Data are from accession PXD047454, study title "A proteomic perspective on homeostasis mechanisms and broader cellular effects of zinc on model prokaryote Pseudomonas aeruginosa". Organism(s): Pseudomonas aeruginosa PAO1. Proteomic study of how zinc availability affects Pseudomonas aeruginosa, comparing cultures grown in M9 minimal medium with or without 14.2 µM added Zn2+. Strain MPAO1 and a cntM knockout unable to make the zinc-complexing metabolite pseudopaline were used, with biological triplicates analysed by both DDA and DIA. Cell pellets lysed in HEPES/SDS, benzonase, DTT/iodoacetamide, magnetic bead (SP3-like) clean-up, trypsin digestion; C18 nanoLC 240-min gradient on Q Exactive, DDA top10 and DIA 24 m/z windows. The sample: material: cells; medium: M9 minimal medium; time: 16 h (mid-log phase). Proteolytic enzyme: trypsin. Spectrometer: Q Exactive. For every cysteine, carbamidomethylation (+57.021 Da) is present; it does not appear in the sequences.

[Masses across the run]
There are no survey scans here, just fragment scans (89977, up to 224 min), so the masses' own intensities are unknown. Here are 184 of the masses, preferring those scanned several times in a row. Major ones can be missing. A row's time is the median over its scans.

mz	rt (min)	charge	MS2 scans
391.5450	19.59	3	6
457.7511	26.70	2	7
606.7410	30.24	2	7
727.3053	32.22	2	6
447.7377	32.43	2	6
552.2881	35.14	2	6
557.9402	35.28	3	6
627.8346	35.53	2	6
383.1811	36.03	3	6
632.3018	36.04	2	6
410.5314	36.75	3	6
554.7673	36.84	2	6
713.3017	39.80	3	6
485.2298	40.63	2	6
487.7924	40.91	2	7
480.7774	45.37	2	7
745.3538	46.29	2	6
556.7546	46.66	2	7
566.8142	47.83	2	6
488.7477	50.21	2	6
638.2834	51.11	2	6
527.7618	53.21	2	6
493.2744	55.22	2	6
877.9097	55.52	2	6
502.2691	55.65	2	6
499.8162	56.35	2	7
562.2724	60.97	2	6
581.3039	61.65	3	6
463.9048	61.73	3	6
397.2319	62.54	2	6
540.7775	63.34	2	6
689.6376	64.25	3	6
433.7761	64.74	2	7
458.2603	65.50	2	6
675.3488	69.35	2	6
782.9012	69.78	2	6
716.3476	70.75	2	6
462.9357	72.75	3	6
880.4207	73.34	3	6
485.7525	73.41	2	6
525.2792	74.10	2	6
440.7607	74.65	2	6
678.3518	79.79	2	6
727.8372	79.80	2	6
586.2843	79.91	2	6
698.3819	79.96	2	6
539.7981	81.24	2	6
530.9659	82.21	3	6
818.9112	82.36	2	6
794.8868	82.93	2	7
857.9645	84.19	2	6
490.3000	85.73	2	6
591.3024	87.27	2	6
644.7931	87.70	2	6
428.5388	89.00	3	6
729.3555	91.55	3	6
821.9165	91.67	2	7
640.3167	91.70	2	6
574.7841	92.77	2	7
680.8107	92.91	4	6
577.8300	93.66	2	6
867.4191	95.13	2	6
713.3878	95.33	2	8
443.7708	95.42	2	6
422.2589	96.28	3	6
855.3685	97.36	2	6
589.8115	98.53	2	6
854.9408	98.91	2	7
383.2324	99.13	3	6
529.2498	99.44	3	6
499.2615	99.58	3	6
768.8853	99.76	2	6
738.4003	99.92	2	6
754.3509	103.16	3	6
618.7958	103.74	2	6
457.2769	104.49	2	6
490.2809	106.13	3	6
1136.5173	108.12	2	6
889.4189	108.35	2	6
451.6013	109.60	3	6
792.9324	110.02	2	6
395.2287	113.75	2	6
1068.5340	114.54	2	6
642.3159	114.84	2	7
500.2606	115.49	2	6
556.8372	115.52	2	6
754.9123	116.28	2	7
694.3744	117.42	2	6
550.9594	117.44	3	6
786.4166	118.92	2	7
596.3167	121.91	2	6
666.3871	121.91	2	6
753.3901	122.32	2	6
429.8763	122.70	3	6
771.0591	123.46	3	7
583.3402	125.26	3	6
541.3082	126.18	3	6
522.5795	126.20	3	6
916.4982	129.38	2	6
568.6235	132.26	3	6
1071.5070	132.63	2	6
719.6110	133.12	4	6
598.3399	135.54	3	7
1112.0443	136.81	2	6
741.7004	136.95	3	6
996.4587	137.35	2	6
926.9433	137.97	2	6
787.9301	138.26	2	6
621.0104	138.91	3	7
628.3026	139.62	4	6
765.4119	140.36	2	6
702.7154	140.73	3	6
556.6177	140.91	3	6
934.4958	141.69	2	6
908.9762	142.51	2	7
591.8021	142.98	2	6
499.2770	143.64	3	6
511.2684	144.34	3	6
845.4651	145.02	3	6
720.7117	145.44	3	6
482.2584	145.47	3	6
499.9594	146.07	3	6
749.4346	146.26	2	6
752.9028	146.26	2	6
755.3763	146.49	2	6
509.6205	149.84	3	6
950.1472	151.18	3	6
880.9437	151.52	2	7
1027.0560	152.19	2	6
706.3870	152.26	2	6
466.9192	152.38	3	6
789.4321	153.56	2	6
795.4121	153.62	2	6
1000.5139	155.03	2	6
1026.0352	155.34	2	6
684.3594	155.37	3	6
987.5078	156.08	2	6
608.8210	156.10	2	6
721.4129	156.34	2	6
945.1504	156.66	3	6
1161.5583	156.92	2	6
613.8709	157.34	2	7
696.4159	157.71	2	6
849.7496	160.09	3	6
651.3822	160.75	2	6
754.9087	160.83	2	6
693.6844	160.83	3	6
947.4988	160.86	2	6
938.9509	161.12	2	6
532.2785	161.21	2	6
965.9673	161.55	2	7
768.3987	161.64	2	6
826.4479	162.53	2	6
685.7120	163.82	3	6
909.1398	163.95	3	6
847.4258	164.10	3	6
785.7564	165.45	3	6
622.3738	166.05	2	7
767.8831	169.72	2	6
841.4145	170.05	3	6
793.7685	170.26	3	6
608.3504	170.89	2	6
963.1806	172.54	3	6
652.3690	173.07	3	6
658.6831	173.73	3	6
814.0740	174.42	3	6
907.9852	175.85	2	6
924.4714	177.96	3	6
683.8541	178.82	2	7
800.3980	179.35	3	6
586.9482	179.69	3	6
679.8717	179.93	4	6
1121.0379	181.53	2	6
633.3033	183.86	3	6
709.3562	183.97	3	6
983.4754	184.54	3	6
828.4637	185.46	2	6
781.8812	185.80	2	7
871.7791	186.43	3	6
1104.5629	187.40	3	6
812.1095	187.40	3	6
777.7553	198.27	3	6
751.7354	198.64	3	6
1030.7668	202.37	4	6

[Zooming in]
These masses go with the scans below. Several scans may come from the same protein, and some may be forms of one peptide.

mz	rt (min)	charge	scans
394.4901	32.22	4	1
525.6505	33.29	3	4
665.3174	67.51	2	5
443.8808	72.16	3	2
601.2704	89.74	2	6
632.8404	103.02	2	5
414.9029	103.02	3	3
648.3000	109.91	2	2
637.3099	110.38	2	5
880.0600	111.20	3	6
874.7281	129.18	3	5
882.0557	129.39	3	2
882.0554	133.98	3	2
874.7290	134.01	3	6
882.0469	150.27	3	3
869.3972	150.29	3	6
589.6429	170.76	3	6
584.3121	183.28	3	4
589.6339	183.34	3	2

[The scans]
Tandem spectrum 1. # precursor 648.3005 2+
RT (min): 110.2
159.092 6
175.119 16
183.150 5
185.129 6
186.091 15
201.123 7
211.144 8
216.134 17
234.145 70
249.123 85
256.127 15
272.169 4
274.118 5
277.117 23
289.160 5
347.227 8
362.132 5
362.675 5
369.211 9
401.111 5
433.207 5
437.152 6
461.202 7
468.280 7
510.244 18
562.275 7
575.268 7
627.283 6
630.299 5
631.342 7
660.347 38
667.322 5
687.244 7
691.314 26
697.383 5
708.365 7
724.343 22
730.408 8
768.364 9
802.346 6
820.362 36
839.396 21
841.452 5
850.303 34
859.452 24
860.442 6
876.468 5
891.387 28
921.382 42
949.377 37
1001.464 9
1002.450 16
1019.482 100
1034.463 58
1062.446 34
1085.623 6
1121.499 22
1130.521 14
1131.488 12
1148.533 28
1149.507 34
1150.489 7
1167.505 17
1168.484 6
Fragment assignments:
201.12 internal LS
216.13 y2-H2O
234.15 y2
249.12 a2
277.12 b2
347.23 y3
437.15 b3
510.24 y8++
687.24 b5
841.45 y7-H2O
850.30 b6
859.45 y7
921.38 a7
949.38 b7
1001.46 y8-H2O
1002.45 y8-NH3
1019.48 y8
1034.46 a8
1062.45 b8
1121.50 a9
1130.52 y9-H2O
1131.49 b9-H2O
1148.53 y9
1149.51 b9
Shortlist:
  FECEVYVLSK plus a sodium ion in place of a proton (+21.982 Da), site not determined (highly likely)
Protein: Elongation factor Tu (tufA, P09591)

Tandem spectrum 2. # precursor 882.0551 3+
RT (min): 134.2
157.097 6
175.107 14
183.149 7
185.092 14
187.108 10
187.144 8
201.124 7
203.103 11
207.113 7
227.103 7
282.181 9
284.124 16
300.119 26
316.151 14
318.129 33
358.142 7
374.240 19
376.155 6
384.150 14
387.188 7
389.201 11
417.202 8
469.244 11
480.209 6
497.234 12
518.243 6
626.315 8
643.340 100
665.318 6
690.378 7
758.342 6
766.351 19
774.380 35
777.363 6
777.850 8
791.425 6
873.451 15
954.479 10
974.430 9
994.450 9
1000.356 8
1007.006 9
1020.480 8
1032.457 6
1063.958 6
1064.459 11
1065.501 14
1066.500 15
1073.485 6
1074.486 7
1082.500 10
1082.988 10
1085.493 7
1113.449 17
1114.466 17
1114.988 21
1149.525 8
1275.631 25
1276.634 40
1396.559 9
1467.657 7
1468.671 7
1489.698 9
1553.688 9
Fragment assignments:
157.10 internal GV
175.11 a2
185.09 b2-H2O
201.12 internal VT
203.10 b2
227.10 internal PE
284.12 internal PEG
300.12 b3-H2O
316.15 internal TDV
318.13 b3
358.14 internal VEM[Oxidation]-H2O
374.24 y3
376.16 internal VEM[Oxidation]
384.15 internal PGDN
389.20 a4
417.20 b4
497.23 internal PGDNI
518.24 b5
626.32 y6-NH3
643.34 y6
766.35 y14++
774.38 y7
873.45 y8
1000.36 b9
1020.48 y9
1063.96 y19++
1064.46 y19++ iso1
1113.45 b10
1114.47 y20++
1149.53 y10
1396.56 b13
Shortlist:
  TTDVTGNCELPEGVEM[Oxidation]VMPGDNIK with a sodium ion in place of a proton (+21.982 Da); the site is not settled (highly likely)
Protein: Elongation factor Tu (tufA, P09591)

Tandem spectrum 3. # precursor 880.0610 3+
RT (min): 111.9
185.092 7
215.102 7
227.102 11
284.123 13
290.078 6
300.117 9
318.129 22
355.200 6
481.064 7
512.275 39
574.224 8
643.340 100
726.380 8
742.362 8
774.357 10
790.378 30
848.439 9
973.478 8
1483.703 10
Fragment assignments:
185.09 b2-H2O
215.10 internal DV
227.10 internal PE
284.12 internal PEG
290.08 internal CE
300.12 b3-H2O
318.13 b3
643.34 y6
726.38 y7-CH4SO
742.36 y14-CH4SO++
774.36 y14++
790.38 y7
1483.70 y14-CH4SO
Shortlist:
  TTDVTGNCELPEGVEM[Oxidation]VM[Oxidation]PGDNIK (about even)
Protein: Elongation factor Tu (tufA, P09591), if the peptide is right

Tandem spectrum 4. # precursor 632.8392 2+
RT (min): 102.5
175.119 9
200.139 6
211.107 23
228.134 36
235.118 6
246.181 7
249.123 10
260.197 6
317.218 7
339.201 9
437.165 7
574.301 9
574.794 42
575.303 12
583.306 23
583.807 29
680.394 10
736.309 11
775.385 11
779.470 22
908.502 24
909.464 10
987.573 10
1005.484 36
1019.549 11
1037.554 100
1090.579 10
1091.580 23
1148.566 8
Fragment assignments:
200.14 a2
211.11 b2-NH3
228.13 b2
260.20 y2
317.22 y3
574.30 y10-H2O++
574.79 y10-NH3++
583.31 y10++
583.81 y10++ iso1
680.39 y6
736.31 b6
779.47 y7
908.50 y8
1005.48 b9
1019.55 y9-H2O
1037.55 y9
1148.57 y10-NH3
Shortlist:
  VQEEVEIVGIK and a sodium ion in place of a proton (+21.982 Da), position not fixed by the fragments (highly likely)
Protein: Elongation factor Tu (tufA, P09591)

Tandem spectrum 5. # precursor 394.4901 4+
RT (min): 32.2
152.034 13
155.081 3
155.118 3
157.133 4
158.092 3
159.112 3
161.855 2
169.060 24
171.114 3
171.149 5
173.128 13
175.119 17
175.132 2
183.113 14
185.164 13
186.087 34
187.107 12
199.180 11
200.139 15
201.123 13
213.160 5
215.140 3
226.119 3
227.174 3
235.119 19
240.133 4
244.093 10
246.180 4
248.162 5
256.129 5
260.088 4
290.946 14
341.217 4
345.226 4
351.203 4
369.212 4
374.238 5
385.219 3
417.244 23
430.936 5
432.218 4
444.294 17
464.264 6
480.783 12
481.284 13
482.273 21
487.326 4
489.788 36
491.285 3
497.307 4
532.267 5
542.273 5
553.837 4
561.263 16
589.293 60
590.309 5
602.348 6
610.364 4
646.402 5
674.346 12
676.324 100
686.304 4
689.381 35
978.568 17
Fragment assignments:
158.09 a2
169.06 b2-NH3
186.09 b2
248.16 y2
256.13 internal PGT
341.22 internal QVL
369.21 internal PGTI
385.22 y3
430.94 y12+++
464.26 y4-H2O
480.78 y9-H2O++
481.28 y9-NH3++
482.27 y4
489.79 y9++
497.31 internal PGTIK
553.84 y10++
610.36 y5
978.57 y9
Shortlist:
  GQVLAKPGTIKPHTK (almost certain)
Protein: Elongation factor Tu (tufA, P09591)

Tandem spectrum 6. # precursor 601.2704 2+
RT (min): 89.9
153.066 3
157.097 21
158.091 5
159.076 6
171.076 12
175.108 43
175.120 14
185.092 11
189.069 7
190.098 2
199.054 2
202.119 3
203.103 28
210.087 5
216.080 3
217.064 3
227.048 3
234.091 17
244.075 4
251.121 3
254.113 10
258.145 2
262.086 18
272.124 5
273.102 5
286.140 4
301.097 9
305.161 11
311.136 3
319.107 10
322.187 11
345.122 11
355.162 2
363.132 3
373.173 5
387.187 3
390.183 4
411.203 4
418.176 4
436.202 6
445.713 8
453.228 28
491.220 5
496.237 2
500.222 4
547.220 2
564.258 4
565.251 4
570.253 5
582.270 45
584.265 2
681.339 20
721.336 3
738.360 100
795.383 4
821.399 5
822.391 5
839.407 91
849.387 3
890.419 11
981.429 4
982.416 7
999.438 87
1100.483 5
Fragment assignments:
157.10 internal GV
158.09 y1-NH3
159.08 internal TG
175.11 a2
175.12 y1
185.09 b2-H2O
203.10 b2
234.09 internal TC-CO
244.08 internal TC-H2O
258.15 internal TGV
262.09 internal TC
286.14 internal GVE
301.10 internal CTG-H2O
305.16 y2-NH3
319.11 internal CTG
322.19 y2
345.12 b3-H2O
363.13 b3
387.19 internal TGVE
411.20 y7-H2O++
418.18 internal CTGV
436.20 y3-NH3
453.23 y3
491.22 y8-H2O++
500.22 y8++
564.26 y4-H2O
582.27 y4
681.34 y5
721.34 y6-NH3
738.36 y6
821.40 y7-H2O
839.41 y7
981.43 y8-H2O
982.42 y8-NH3
999.44 y8
1100.48 y9
Shortlist:
  TTCTGVEMFR (almost certain)
Protein: Elongation factor Tu (tufA, P09591)

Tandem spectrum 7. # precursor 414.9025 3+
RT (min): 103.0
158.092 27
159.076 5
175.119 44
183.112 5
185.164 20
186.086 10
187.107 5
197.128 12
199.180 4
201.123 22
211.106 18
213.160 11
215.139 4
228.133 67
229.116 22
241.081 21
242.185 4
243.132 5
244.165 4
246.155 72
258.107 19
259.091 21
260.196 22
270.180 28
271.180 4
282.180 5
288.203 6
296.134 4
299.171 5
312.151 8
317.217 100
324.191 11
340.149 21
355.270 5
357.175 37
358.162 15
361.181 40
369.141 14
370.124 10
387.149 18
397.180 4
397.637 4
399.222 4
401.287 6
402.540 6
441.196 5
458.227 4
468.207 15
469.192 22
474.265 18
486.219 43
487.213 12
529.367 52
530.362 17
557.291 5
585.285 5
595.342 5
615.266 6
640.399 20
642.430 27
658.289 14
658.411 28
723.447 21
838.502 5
Against scan 4, this peptide measures about 21.98 Da lighter. The peaks in common include that scan's b2, y2 and y3. Moved by the same mass: that scan's y6 to 658.41.
Fragment assignments:
185.16 internal IV-CO
201.12 internal EV-CO
211.11 b2-NH3
213.16 internal IV
215.14 internal EI-CO
228.13 b2
229.12 internal EV
241.08 internal EE-H2O
242.19 y2-H2O
243.13 internal EI
258.11 internal QE
259.09 internal EE
260.20 y2
270.18 internal IVG
317.22 y3
340.15 b3-NH3
357.18 b3
358.16 internal EEV
369.14 internal QEE-H2O
387.15 internal QEE
399.22 internal EIVG
468.21 b4-H2O
469.19 b4-NH3
486.22 b4
529.37 y5
557.29 a5
585.29 b5
640.40 y6-H2O
658.41 y6
Shortlist:
  VQEEVEIVGIK (almost certain)
Protein: Elongation factor Tu (tufA, P09591)

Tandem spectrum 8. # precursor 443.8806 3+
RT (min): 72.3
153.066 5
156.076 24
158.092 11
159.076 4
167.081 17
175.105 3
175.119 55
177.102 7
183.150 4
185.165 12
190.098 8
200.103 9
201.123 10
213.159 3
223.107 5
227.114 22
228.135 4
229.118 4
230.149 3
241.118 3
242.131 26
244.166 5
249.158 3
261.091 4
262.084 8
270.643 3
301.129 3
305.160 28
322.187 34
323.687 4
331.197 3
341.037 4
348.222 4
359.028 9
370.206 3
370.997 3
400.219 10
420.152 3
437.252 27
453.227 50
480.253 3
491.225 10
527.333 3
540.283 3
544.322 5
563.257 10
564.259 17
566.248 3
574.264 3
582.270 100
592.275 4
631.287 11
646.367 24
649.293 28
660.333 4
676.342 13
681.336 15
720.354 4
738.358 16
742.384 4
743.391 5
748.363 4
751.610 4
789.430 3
Compared with scan 6, this peptide measures about 128.09 Da heavier. Recurring here: scan 6's y1, y2, y3, y4, y5 and y6. Shifted by that mass: scan 6's b2 to 331.20 (b3 here), b3 to 491.23 (b4 here).
Fragment assignments:
158.09 y1-NH3
159.08 internal TG
175.12 y1
201.12 internal VE-CO
227.11 y3++
229.12 internal VE
230.15 b2
261.09 internal EM
262.08 internal TC
305.16 y2-NH3
322.19 y2
331.20 b3
420.15 internal TCTG
453.23 y3
491.23 b4
564.26 y4-H2O
574.26 b5-H2O
582.27 y4
592.28 b5
631.29 b6-H2O
649.29 b6
681.34 y5
720.35 y6-H2O
738.36 y6
748.36 b7
Shortlist:
  KTTCTGVEMFR (almost certain)
Protein: Elongation factor Tu (tufA, P09591)

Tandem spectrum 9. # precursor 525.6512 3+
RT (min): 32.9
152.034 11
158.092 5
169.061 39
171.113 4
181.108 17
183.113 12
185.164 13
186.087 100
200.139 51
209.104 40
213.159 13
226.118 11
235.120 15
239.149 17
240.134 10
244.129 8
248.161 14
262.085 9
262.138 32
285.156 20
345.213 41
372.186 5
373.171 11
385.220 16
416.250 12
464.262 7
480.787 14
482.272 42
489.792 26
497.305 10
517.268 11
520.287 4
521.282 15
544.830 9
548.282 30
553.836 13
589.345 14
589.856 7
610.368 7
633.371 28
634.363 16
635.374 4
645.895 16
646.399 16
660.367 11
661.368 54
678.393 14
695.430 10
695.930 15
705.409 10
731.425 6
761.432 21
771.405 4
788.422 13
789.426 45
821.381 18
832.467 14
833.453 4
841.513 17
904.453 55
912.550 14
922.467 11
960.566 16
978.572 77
Same neutral mass as scan 5, in a different charge state. The peaks in common include scan 5's b2, y2, y3, y4, y5, y9, y9++ and y10++.
Fragment assignments:
158.09 a2
169.06 b2-NH3
186.09 b2
248.16 y2
285.16 b3
385.22 y3
464.26 y4-H2O
480.79 y9-H2O++
482.27 y4
489.79 y9++
497.31 internal PGTIK
544.83 y10-H2O++
553.84 y10++
610.37 y5
645.90 y12++
646.40 y12++ iso1
695.43 y13++
695.93 y13++ iso1
960.57 y9-H2O
978.57 y9
Shortlist:
  GQVLAKPGTIKPHTK (almost certain)
Protein: Elongation factor Tu (tufA, P09591)

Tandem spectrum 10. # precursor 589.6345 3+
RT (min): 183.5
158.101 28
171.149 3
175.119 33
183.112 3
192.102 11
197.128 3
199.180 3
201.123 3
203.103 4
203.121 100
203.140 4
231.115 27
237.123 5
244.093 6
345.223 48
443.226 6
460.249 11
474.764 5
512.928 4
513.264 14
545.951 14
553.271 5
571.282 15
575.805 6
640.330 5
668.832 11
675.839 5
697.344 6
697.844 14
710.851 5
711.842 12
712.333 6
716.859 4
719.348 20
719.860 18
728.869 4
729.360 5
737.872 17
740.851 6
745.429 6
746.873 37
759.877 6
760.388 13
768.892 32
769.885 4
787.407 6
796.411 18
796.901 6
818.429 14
Fragment assignments:
175.12 y1
183.11 internal VT-H2O
201.12 internal VT
203.12 a2
231.12 b2
345.22 y3
443.23 y4-NH3
460.25 y4
512.93 y14+++
545.95 y15+++
668.83 y12++
719.35 y13++
759.88 y14-H2O++
768.89 y14++
818.43 y15++
Shortlist:
  MVVTLIAPIAMEDGLR, carrying a calcium ion in place of two protons (+37.947 Da) at an undetermined site (less likely)
Protein: Elongation factor Tu (tufA, P09591), if the peptide is right

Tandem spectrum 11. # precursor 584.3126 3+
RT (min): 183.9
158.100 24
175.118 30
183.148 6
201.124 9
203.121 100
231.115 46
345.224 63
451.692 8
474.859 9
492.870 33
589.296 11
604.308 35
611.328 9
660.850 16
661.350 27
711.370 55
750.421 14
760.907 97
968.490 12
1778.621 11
Fragment assignments: -
Shortlist: not identified

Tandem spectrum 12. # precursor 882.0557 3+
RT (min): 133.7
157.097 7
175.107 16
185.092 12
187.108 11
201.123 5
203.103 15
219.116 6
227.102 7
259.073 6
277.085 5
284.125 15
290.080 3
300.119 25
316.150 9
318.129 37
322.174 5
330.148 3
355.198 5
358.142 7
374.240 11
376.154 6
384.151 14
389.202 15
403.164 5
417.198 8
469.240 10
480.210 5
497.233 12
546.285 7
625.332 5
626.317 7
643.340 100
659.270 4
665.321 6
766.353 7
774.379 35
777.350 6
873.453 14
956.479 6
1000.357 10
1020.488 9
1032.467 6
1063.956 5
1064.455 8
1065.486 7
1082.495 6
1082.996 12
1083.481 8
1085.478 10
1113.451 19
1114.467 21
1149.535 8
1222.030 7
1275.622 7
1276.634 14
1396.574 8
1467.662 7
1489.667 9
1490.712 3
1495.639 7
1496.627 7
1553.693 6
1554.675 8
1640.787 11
Same precursor as scan 2 and at about the same time. A modification may sit on another residue here, which would move the fragments between the two sites. Recurring here: that scan's y3, y6, y7, y8, y9, y10, y19++ and y20++.
Fragment assignments:
157.10 internal GV
175.11 a2
185.09 b2-H2O
201.12 internal VT
203.10 b2
259.07 internal EM[Oxidation]-H2O
277.09 internal EM[Oxidation]
290.08 internal CE
300.12 b3-H2O
316.15 internal TDV
318.13 b3
322.17 y6++
358.14 internal VEM[Oxidation]-H2O
374.24 y3
376.15 internal VEM[Oxidation]
384.15 internal PGDN
389.20 a4
403.16 internal CEL
417.20 b4
497.23 internal PGDNI
546.29 y5
625.33 y6-H2O
626.32 y6-NH3
643.34 y6
774.38 y7
777.35 y14++
873.45 y8
1020.49 y9
1063.96 y19++
1064.46 y19++ iso1
1114.47 y20++
1149.54 y10
1396.57 b13
1495.64 b14
1553.69 y14
Shortlist:
  TTDVTGNCELPEGVEM[Oxidation]VMPGDNIK + a sodium ion in place of a proton (+21.982 Da) (site open) (highly likely)
Protein: Elongation factor Tu (tufA, P09591)

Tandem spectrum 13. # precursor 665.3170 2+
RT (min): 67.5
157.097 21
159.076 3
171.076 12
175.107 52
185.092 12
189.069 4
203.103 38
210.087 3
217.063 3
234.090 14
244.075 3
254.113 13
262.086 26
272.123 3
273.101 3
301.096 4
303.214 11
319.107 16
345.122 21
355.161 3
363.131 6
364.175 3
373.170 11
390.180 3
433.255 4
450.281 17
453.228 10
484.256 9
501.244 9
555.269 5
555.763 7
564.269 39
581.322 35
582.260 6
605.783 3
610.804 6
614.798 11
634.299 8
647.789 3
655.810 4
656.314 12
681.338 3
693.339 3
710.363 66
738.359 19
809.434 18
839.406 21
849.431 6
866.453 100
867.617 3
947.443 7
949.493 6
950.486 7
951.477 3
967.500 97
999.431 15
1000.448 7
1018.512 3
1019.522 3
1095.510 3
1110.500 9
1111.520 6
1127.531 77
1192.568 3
Against scan 6, this peptide measures about 128.09 Da heavier. Recurring here: scan 6's b2 and b3. Moved by the same mass: that scan's y1 to 303.21 (y2 here), y2 to 450.28 (y3 here), y3 to 581.32 (y4 here), y4 to 710.36 (y5 here), y5 to 809.43 (y6 here).
Fragment assignments:
157.10 internal GV
159.08 internal TG
175.11 a2
185.09 b2-H2O
203.10 b2
234.09 internal TC-CO
244.08 internal TC-H2O
262.09 internal TC
301.10 internal CTG-H2O
303.21 y2
319.11 internal CTG
345.12 b3-H2O
363.13 b3
433.26 y3-NH3
450.28 y3
484.26 y8++
555.27 y9-H2O++
564.27 y9++
581.32 y4
605.78 y10-H2O++
614.80 y10++
656.31 parent-H2O++
693.34 y5-NH3
710.36 y5
809.43 y6
849.43 y7-NH3
866.45 y7
949.49 y8-H2O
967.50 y8
1110.50 y9-NH3
1127.53 y9
Shortlist:
  TTCTGVEMFRK (almost certain)
Protein: Elongation factor Tu (tufA, P09591)

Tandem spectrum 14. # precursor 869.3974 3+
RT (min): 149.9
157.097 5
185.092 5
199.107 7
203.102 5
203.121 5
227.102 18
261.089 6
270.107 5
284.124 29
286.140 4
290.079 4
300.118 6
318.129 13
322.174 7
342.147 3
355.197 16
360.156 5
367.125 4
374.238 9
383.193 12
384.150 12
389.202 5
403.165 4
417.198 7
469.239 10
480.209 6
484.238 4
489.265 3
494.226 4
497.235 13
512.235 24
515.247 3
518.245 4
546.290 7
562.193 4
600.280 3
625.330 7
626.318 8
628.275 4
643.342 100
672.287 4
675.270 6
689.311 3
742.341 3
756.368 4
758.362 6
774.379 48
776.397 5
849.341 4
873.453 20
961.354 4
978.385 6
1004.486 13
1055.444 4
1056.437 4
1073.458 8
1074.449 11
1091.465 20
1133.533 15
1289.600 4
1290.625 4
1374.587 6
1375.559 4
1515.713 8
Compared with scan 2, the neutral mass is about 37.97 Da lighter. Shared peaks include scan 2's b2, b3, b4, b5, y3, y6, y7 and y8.
Fragment assignments:
157.10 internal GV
185.09 b2-H2O
199.11 internal PE-CO
203.10 b2
227.10 internal PE
261.09 internal EM
270.11 internal PGD
284.12 internal PEG
286.14 internal EGV
290.08 internal CE
300.12 b3-H2O
318.13 b3
322.17 y6++
342.15 internal VEM-H2O
360.16 internal VEM
374.24 y3
383.19 internal PEGV
384.15 internal PGDN
389.20 a4
403.17 internal CEL
417.20 b4
489.27 y4
497.24 internal PGDNI
512.24 internal PEGVE
518.25 b5
546.29 y5
625.33 y6-H2O
626.32 y6-NH3
643.34 y6
672.29 b7-NH3
689.31 b7
756.37 y7-H2O
758.36 y14++
774.38 y7
849.34 b8
873.45 y8
961.35 b9-NH3
978.39 b9
1004.49 y9
1073.46 b10-H2O
1074.45 b10-NH3
1091.47 b10
1133.53 y10
1374.59 b13
1515.71 y14
Shortlist:
  TTDVTGNCELPEGVEMVMPGDNIK (almost certain)
Protein: Elongation factor Tu (tufA, P09591)

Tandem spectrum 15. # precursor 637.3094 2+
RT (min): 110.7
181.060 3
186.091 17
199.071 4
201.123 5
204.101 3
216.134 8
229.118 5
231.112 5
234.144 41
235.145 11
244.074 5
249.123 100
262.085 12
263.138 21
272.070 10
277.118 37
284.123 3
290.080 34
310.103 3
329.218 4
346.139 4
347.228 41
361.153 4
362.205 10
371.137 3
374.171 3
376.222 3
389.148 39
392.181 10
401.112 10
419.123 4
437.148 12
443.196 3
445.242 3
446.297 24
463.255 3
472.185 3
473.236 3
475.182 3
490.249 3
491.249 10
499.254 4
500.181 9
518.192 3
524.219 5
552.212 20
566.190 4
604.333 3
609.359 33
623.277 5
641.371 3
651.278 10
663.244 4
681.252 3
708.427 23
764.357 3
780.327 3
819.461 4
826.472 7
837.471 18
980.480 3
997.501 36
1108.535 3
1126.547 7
Relative to scan 1, the neutral mass is about 21.98 Da lighter. Shared peaks include that scan's b2, b3, y2 and y3. Moved by the same mass, divided by the ion's charge: scan 1's y7 to 837.47, y8 to 997.50, y8++ to 499.25, y9 to 1126.55.
Fragment assignments:
201.12 internal LS
216.13 y2-H2O
229.12 internal EV
234.14 y2
235.15 internal VY-CO
249.12 a2
262.09 internal EC-CO
263.14 internal VY
272.07 internal EC-H2O
277.12 b2
290.08 internal EC
329.22 y3-H2O
347.23 y3
362.21 internal VYV
371.14 internal CEV-H2O
374.17 internal EVY-H2O
376.22 internal YVL
389.15 internal CEV
392.18 internal EVY
401.11 internal ECE-H2O
419.12 internal ECE
437.15 b3
446.30 y4
463.26 internal YVLS
490.25 y8-H2O++
491.25 internal EVYV
499.25 y8++
518.19 internal ECEV
552.21 internal CEVY
566.19 b4
609.36 y5
708.43 y6
819.46 y7-H2O
837.47 y7
980.48 y8-NH3
997.50 y8
1108.54 y9-H2O
1126.55 y9
Shortlist:
  FECEVYVLSK (almost certain)
Protein: Elongation factor Tu (tufA, P09591)

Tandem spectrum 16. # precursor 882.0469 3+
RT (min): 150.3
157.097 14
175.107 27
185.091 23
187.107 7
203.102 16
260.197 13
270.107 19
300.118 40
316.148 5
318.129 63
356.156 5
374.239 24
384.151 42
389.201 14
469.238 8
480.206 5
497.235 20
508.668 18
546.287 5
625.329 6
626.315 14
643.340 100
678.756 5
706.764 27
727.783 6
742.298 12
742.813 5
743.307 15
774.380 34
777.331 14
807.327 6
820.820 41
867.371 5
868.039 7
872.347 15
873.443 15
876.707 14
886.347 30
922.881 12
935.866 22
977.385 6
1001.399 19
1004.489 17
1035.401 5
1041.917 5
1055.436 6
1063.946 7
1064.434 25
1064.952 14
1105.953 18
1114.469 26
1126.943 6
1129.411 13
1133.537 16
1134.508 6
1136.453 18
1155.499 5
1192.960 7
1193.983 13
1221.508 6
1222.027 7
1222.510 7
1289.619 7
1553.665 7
Against scan 14, the neutral mass is about 37.95 Da heavier. The peaks in common include scan 14's b3, y3, y5, y6, y7, y8, y9 and y10. Shifted by that mass, divided by the ion's charge: scan 14's y14 to 1553.67, y14++ to 777.33.
Fragment assignments:
157.10 internal GV
175.11 a2
185.09 b2-H2O
203.10 b2
260.20 y2
270.11 internal PGD
300.12 b3-H2O
316.15 internal TDV
318.13 b3
374.24 y3
384.15 internal PGDN
497.24 internal PGDNI
546.29 y5
625.33 y6-H2O
626.32 y6-NH3
643.34 y6
774.38 y7
777.33 y14++
873.44 y8
1004.49 y9
1055.44 y19-NH3++
1063.95 y19++
1105.95 y20-NH3++
1114.47 y20++
1133.54 y10
1155.50 y21-NH3++
1221.51 y22++
1289.62 y12
1553.67 y14
Shortlist:
  TTDVTGNCELPEGVEMVMPGDNIK, carrying a calcium ion in place of two protons (+37.947 Da) at an undetermined site (highly likely)
Protein: Elongation factor Tu (tufA, P09591)

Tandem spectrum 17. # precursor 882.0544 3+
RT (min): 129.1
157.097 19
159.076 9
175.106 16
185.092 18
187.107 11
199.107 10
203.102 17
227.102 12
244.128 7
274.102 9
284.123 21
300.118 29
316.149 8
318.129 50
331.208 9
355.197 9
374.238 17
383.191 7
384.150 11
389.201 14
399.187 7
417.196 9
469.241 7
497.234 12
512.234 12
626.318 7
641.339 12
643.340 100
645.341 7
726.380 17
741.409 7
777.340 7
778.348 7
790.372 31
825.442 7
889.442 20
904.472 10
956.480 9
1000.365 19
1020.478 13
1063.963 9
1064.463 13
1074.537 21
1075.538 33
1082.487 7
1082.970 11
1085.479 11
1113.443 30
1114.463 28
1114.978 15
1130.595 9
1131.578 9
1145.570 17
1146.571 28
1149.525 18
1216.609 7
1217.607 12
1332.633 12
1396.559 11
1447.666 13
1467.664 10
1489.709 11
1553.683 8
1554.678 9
The same precursor as scan 2, but 5 min earlier. A modification may sit on another residue here, which would move the fragments between the two sites. The peaks in common include scan 2's b9, b10, b13, y3, y6, y9, y10 and y19++.
Fragment assignments:
157.10 internal GV
159.08 internal TG
175.11 a2
185.09 b2-H2O
199.11 internal PE-CO
203.10 b2
227.10 internal PE
284.12 internal PEG
300.12 b3-H2O
316.15 internal TDV
318.13 b3
374.24 y3
383.19 internal PEGV
384.15 internal PGDN
389.20 a4
399.19 b4-H2O
417.20 b4
497.23 internal PGDNI
512.23 internal PEGVE
626.32 y6-NH3
643.34 y6
726.38 y7-CH4SO
790.37 y7
825.44 y8-CH4SO
889.44 y8
956.48 y9-CH4SO
1000.37 b9
1020.48 y9
1063.96 y19++
1064.46 y19++ iso1
1113.44 b10
1149.53 y10
1396.56 b13
Shortlist:
  TTDVTGNCELPEGVEMVM[Oxidation]PGDNIK, carrying a sodium ion in place of a proton (+21.982 Da) at an undetermined site (highly likely)
Protein: Elongation factor Tu (tufA, P09591)

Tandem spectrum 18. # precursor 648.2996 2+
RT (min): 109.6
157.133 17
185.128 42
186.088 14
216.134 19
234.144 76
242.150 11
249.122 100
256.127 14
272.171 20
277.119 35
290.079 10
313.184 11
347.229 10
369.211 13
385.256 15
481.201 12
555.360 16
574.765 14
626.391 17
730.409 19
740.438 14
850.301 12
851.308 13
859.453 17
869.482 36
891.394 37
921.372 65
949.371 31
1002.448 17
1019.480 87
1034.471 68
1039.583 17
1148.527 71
The same precursor as scan 1. Shared peaks include that scan's b2, b6, b7, y2, y3, y7, y8 and y9.
Fragment assignments:
216.13 y2-H2O
234.14 y2
249.12 a2
277.12 b2
290.08 internal EC
347.23 y3
574.77 y9++
850.30 b6
851.31 b6 iso1
859.45 y7
921.37 a7
949.37 b7
1002.45 y8-NH3
1019.48 y8
1148.53 y9
Shortlist:
  FECEVYVLSK with a sodium ion in place of a proton (+21.982 Da) (unlocalised) (highly likely)
Protein: Elongation factor Tu (tufA, P09591)

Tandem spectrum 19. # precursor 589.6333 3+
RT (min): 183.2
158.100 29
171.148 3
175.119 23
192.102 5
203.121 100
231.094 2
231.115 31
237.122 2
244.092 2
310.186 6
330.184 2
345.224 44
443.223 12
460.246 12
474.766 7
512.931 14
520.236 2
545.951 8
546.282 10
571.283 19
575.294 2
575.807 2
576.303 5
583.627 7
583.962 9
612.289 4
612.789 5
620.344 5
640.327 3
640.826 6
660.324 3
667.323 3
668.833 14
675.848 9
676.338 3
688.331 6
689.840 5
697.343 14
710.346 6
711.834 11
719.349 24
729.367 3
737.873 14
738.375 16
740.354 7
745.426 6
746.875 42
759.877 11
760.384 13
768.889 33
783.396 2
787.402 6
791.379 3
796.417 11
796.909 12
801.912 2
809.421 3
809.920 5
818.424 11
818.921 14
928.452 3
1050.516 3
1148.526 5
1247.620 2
Fragment assignments:
175.12 y1
203.12 a2
231.12 b2
330.18 b3
345.22 y3
443.22 y4-NH3
460.25 y4
512.93 y14+++
545.95 y15+++
546.28 y15+++ iso1
583.63 parent-H2O+++
583.96 parent-NH3+++
612.29 y11++
612.79 y11++ iso1
660.32 y12-NH3++
668.83 y12++
710.35 y13-H2O++
719.35 y13++
760.38 y14-NH3++
768.89 y14++
809.42 y15-H2O++
809.92 y15-H2O++ iso1
818.42 y15++
818.92 y15++ iso1
Shortlist:
  MVVTLIAPIAMEDGLR, carrying a calcium ion in place of two protons (+37.947 Da) at an undetermined site (highly likely)
Protein: Elongation factor Tu (tufA, P09591)

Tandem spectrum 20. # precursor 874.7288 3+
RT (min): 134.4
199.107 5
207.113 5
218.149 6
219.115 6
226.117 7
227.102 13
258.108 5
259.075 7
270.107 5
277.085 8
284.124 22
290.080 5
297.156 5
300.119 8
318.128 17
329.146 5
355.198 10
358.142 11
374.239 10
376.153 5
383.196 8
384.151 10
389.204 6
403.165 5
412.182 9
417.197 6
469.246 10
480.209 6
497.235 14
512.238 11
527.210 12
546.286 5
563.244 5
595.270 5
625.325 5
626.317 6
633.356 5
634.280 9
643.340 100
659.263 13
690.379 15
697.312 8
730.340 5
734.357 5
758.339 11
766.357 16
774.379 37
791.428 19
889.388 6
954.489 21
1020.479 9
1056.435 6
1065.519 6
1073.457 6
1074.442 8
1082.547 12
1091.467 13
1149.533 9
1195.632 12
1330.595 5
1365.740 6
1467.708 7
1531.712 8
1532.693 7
Against scan 14, this peptide measures about 15.99 Da heavier. The peaks in common include scan 14's b3, b4, b10, y3, y5, y6 and y7. Shifted by that mass, divided by the ion's charge: scan 14's y9 to 1020.48, y10 to 1149.53, y14 to 1531.71, y14++ to 766.36.
Fragment assignments:
270.11 internal PGD
284.12 internal PEG
300.12 b3-H2O
318.13 b3
358.14 internal VEM[Oxidation]-H2O
374.24 y3
376.15 internal VEM[Oxidation]
384.15 internal PGDN
389.20 a4
403.17 internal CEL
417.20 b4
497.24 internal PGDNI
512.24 internal PEGVE
546.29 y5
625.33 y6-H2O
626.32 y6-NH3
643.34 y6
734.36 y14-CH4SO++
766.36 y14++
774.38 y7
1020.48 y9
1073.46 b10-H2O
1074.44 b10-NH3
1091.47 b10
1149.53 y10
1467.71 y14-CH4SO
1531.71 y14
Shortlist:
  TTDVTGNCELPEGVEM[Oxidation]VMPGDNIK (highly likely)
Protein: Elongation factor Tu (tufA, P09591)
Looks chimeric with: SFQEAAPQADDVAVLQYTGGTTGVAK [z=3] - y2 218.15, b5 563.24, y7 633.36, b6 634.28, y8 690.38, y9 791.43, y10 954.49, y11 1082.55, y12 1195.63, b13 1330.60, y14 1365.74

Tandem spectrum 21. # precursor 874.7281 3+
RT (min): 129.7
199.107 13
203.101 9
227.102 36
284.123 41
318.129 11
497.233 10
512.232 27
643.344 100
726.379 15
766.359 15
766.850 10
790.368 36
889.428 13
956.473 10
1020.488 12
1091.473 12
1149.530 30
The same precursor as scan 20, but 5 min earlier. A modification may sit on another residue here, which would move the fragments between the two sites. Shared peaks include that scan's b3, b10, y6, y9, y10 and y14++.
Fragment assignments:
199.11 internal PE-CO
203.10 b2
227.10 internal PE
284.12 internal PEG
318.13 b3
497.23 internal PGDNI
512.23 internal PEGVE
643.34 y6
726.38 y7-CH4SO
766.36 y14++
790.37 y7
889.43 y8
1020.49 y9
1091.47 b10
1149.53 y10
Shortlist:
  TTDVTGNCELPEGVEMVM[Oxidation]PGDNIK (highly likely)
Protein: Elongation factor Tu (tufA, P09591)

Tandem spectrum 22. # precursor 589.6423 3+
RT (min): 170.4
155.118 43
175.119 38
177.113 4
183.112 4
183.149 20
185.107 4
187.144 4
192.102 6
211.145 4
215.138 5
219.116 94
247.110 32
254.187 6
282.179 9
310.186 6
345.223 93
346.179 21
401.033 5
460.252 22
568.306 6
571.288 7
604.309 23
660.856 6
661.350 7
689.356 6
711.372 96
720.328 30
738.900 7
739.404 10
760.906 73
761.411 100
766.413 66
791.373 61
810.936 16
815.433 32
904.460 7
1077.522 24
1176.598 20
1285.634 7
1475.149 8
Fragment assignments: -
Shortlist: unassigned

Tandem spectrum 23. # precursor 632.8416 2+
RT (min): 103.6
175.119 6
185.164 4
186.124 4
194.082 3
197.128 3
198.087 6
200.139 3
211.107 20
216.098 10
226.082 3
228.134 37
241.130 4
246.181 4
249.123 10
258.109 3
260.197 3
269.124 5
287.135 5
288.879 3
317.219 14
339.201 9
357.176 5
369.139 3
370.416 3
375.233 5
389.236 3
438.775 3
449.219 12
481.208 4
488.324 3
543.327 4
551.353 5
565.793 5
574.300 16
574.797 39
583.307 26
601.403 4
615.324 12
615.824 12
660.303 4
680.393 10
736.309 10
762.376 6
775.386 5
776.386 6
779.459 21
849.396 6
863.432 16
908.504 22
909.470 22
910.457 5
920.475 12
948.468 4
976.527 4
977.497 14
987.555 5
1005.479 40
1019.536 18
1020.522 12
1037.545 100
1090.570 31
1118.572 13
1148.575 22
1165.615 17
Same precursor as scan 4. The peaks in common include scan 4's b9, y2, y3, y6, y7, y8, y9 and y10++.
Fragment assignments:
200.14 a2
211.11 b2-NH3
228.13 b2
258.11 internal QE
260.20 y2
317.22 y3
357.18 b3
574.30 y10-H2O++
574.80 y10-NH3++
583.31 y10++
680.39 y6
736.31 b6
779.46 y7
849.40 b7
908.50 y8
948.47 b8
1005.48 b9
1019.54 y9-H2O
1020.52 y9-NH3
1037.55 y9
1090.57 a10
1118.57 b10
1148.58 y10-NH3
1165.62 y10
Shortlist:
  VQEEVEIVGIK and a sodium ion in place of a proton (+21.982 Da), position not fixed by the fragments (highly likely)
Protein: Elongation factor Tu (tufA, P09591)

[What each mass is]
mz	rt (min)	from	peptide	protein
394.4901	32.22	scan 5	GQVLAKPGTIKPHTK	tufA
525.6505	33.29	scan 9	GQVLAKPGTIKPHTK	tufA
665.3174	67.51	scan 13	TTCTGVEMFRK	tufA
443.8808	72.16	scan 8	KTTCTGVEMFR	tufA
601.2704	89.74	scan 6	TTCTGVEMFR	tufA
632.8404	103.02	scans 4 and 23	VQEEVEIVGIK + a sodium ion in place of a proton (+21.982 Da) (site open)	tufA
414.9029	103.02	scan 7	VQEEVEIVGIK	tufA
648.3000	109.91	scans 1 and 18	FECEVYVLSK with a sodium ion in place of a proton (+21.982 Da); the site is not settled	tufA
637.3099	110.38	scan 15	FECEVYVLSK	tufA
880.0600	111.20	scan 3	TTDVTGNCELPEGVEM[Oxidation]VM[Oxidation]PGDNIK (uncertain)	tufA, if the peptide is right
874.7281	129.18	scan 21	TTDVTGNCELPEGVEMVM[Oxidation]PGDNIK	tufA
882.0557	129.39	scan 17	TTDVTGNCELPEGVEMVM[Oxidation]PGDNIK with a sodium ion in place of a proton (+21.982 Da) (unlocalised)	tufA
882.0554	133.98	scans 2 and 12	TTDVTGNCELPEGVEM[Oxidation]VMPGDNIK, carrying a sodium ion in place of a proton (+21.982 Da) at an undetermined site	tufA
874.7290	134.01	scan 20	TTDVTGNCELPEGVEM[Oxidation]VMPGDNIK	tufA
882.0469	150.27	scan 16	TTDVTGNCELPEGVEMVMPGDNIK with a calcium ion in place of two protons (+37.947 Da); the site is not settled	tufA
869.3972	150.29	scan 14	TTDVTGNCELPEGVEMVMPGDNIK	tufA
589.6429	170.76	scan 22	unknown	-
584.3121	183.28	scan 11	unknown	-
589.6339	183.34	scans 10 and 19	MVVTLIAPIAMEDGLR with a calcium ion in place of two protons (+37.947 Da) (unlocalised)	tufA

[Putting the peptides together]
- Scans 1, 2, 4, 5, 6, 7, 8, 9, 12, 13, 14, 15, 16, 17, 18, 19, 20, 21 and 23: 8 peptides of Elongation factor Tu (tufA, P09591). These scans cover residues 242-252, 256-267, 293-317 and 338-377 of its 397 residues. Scans 3 and 10 may belong here too.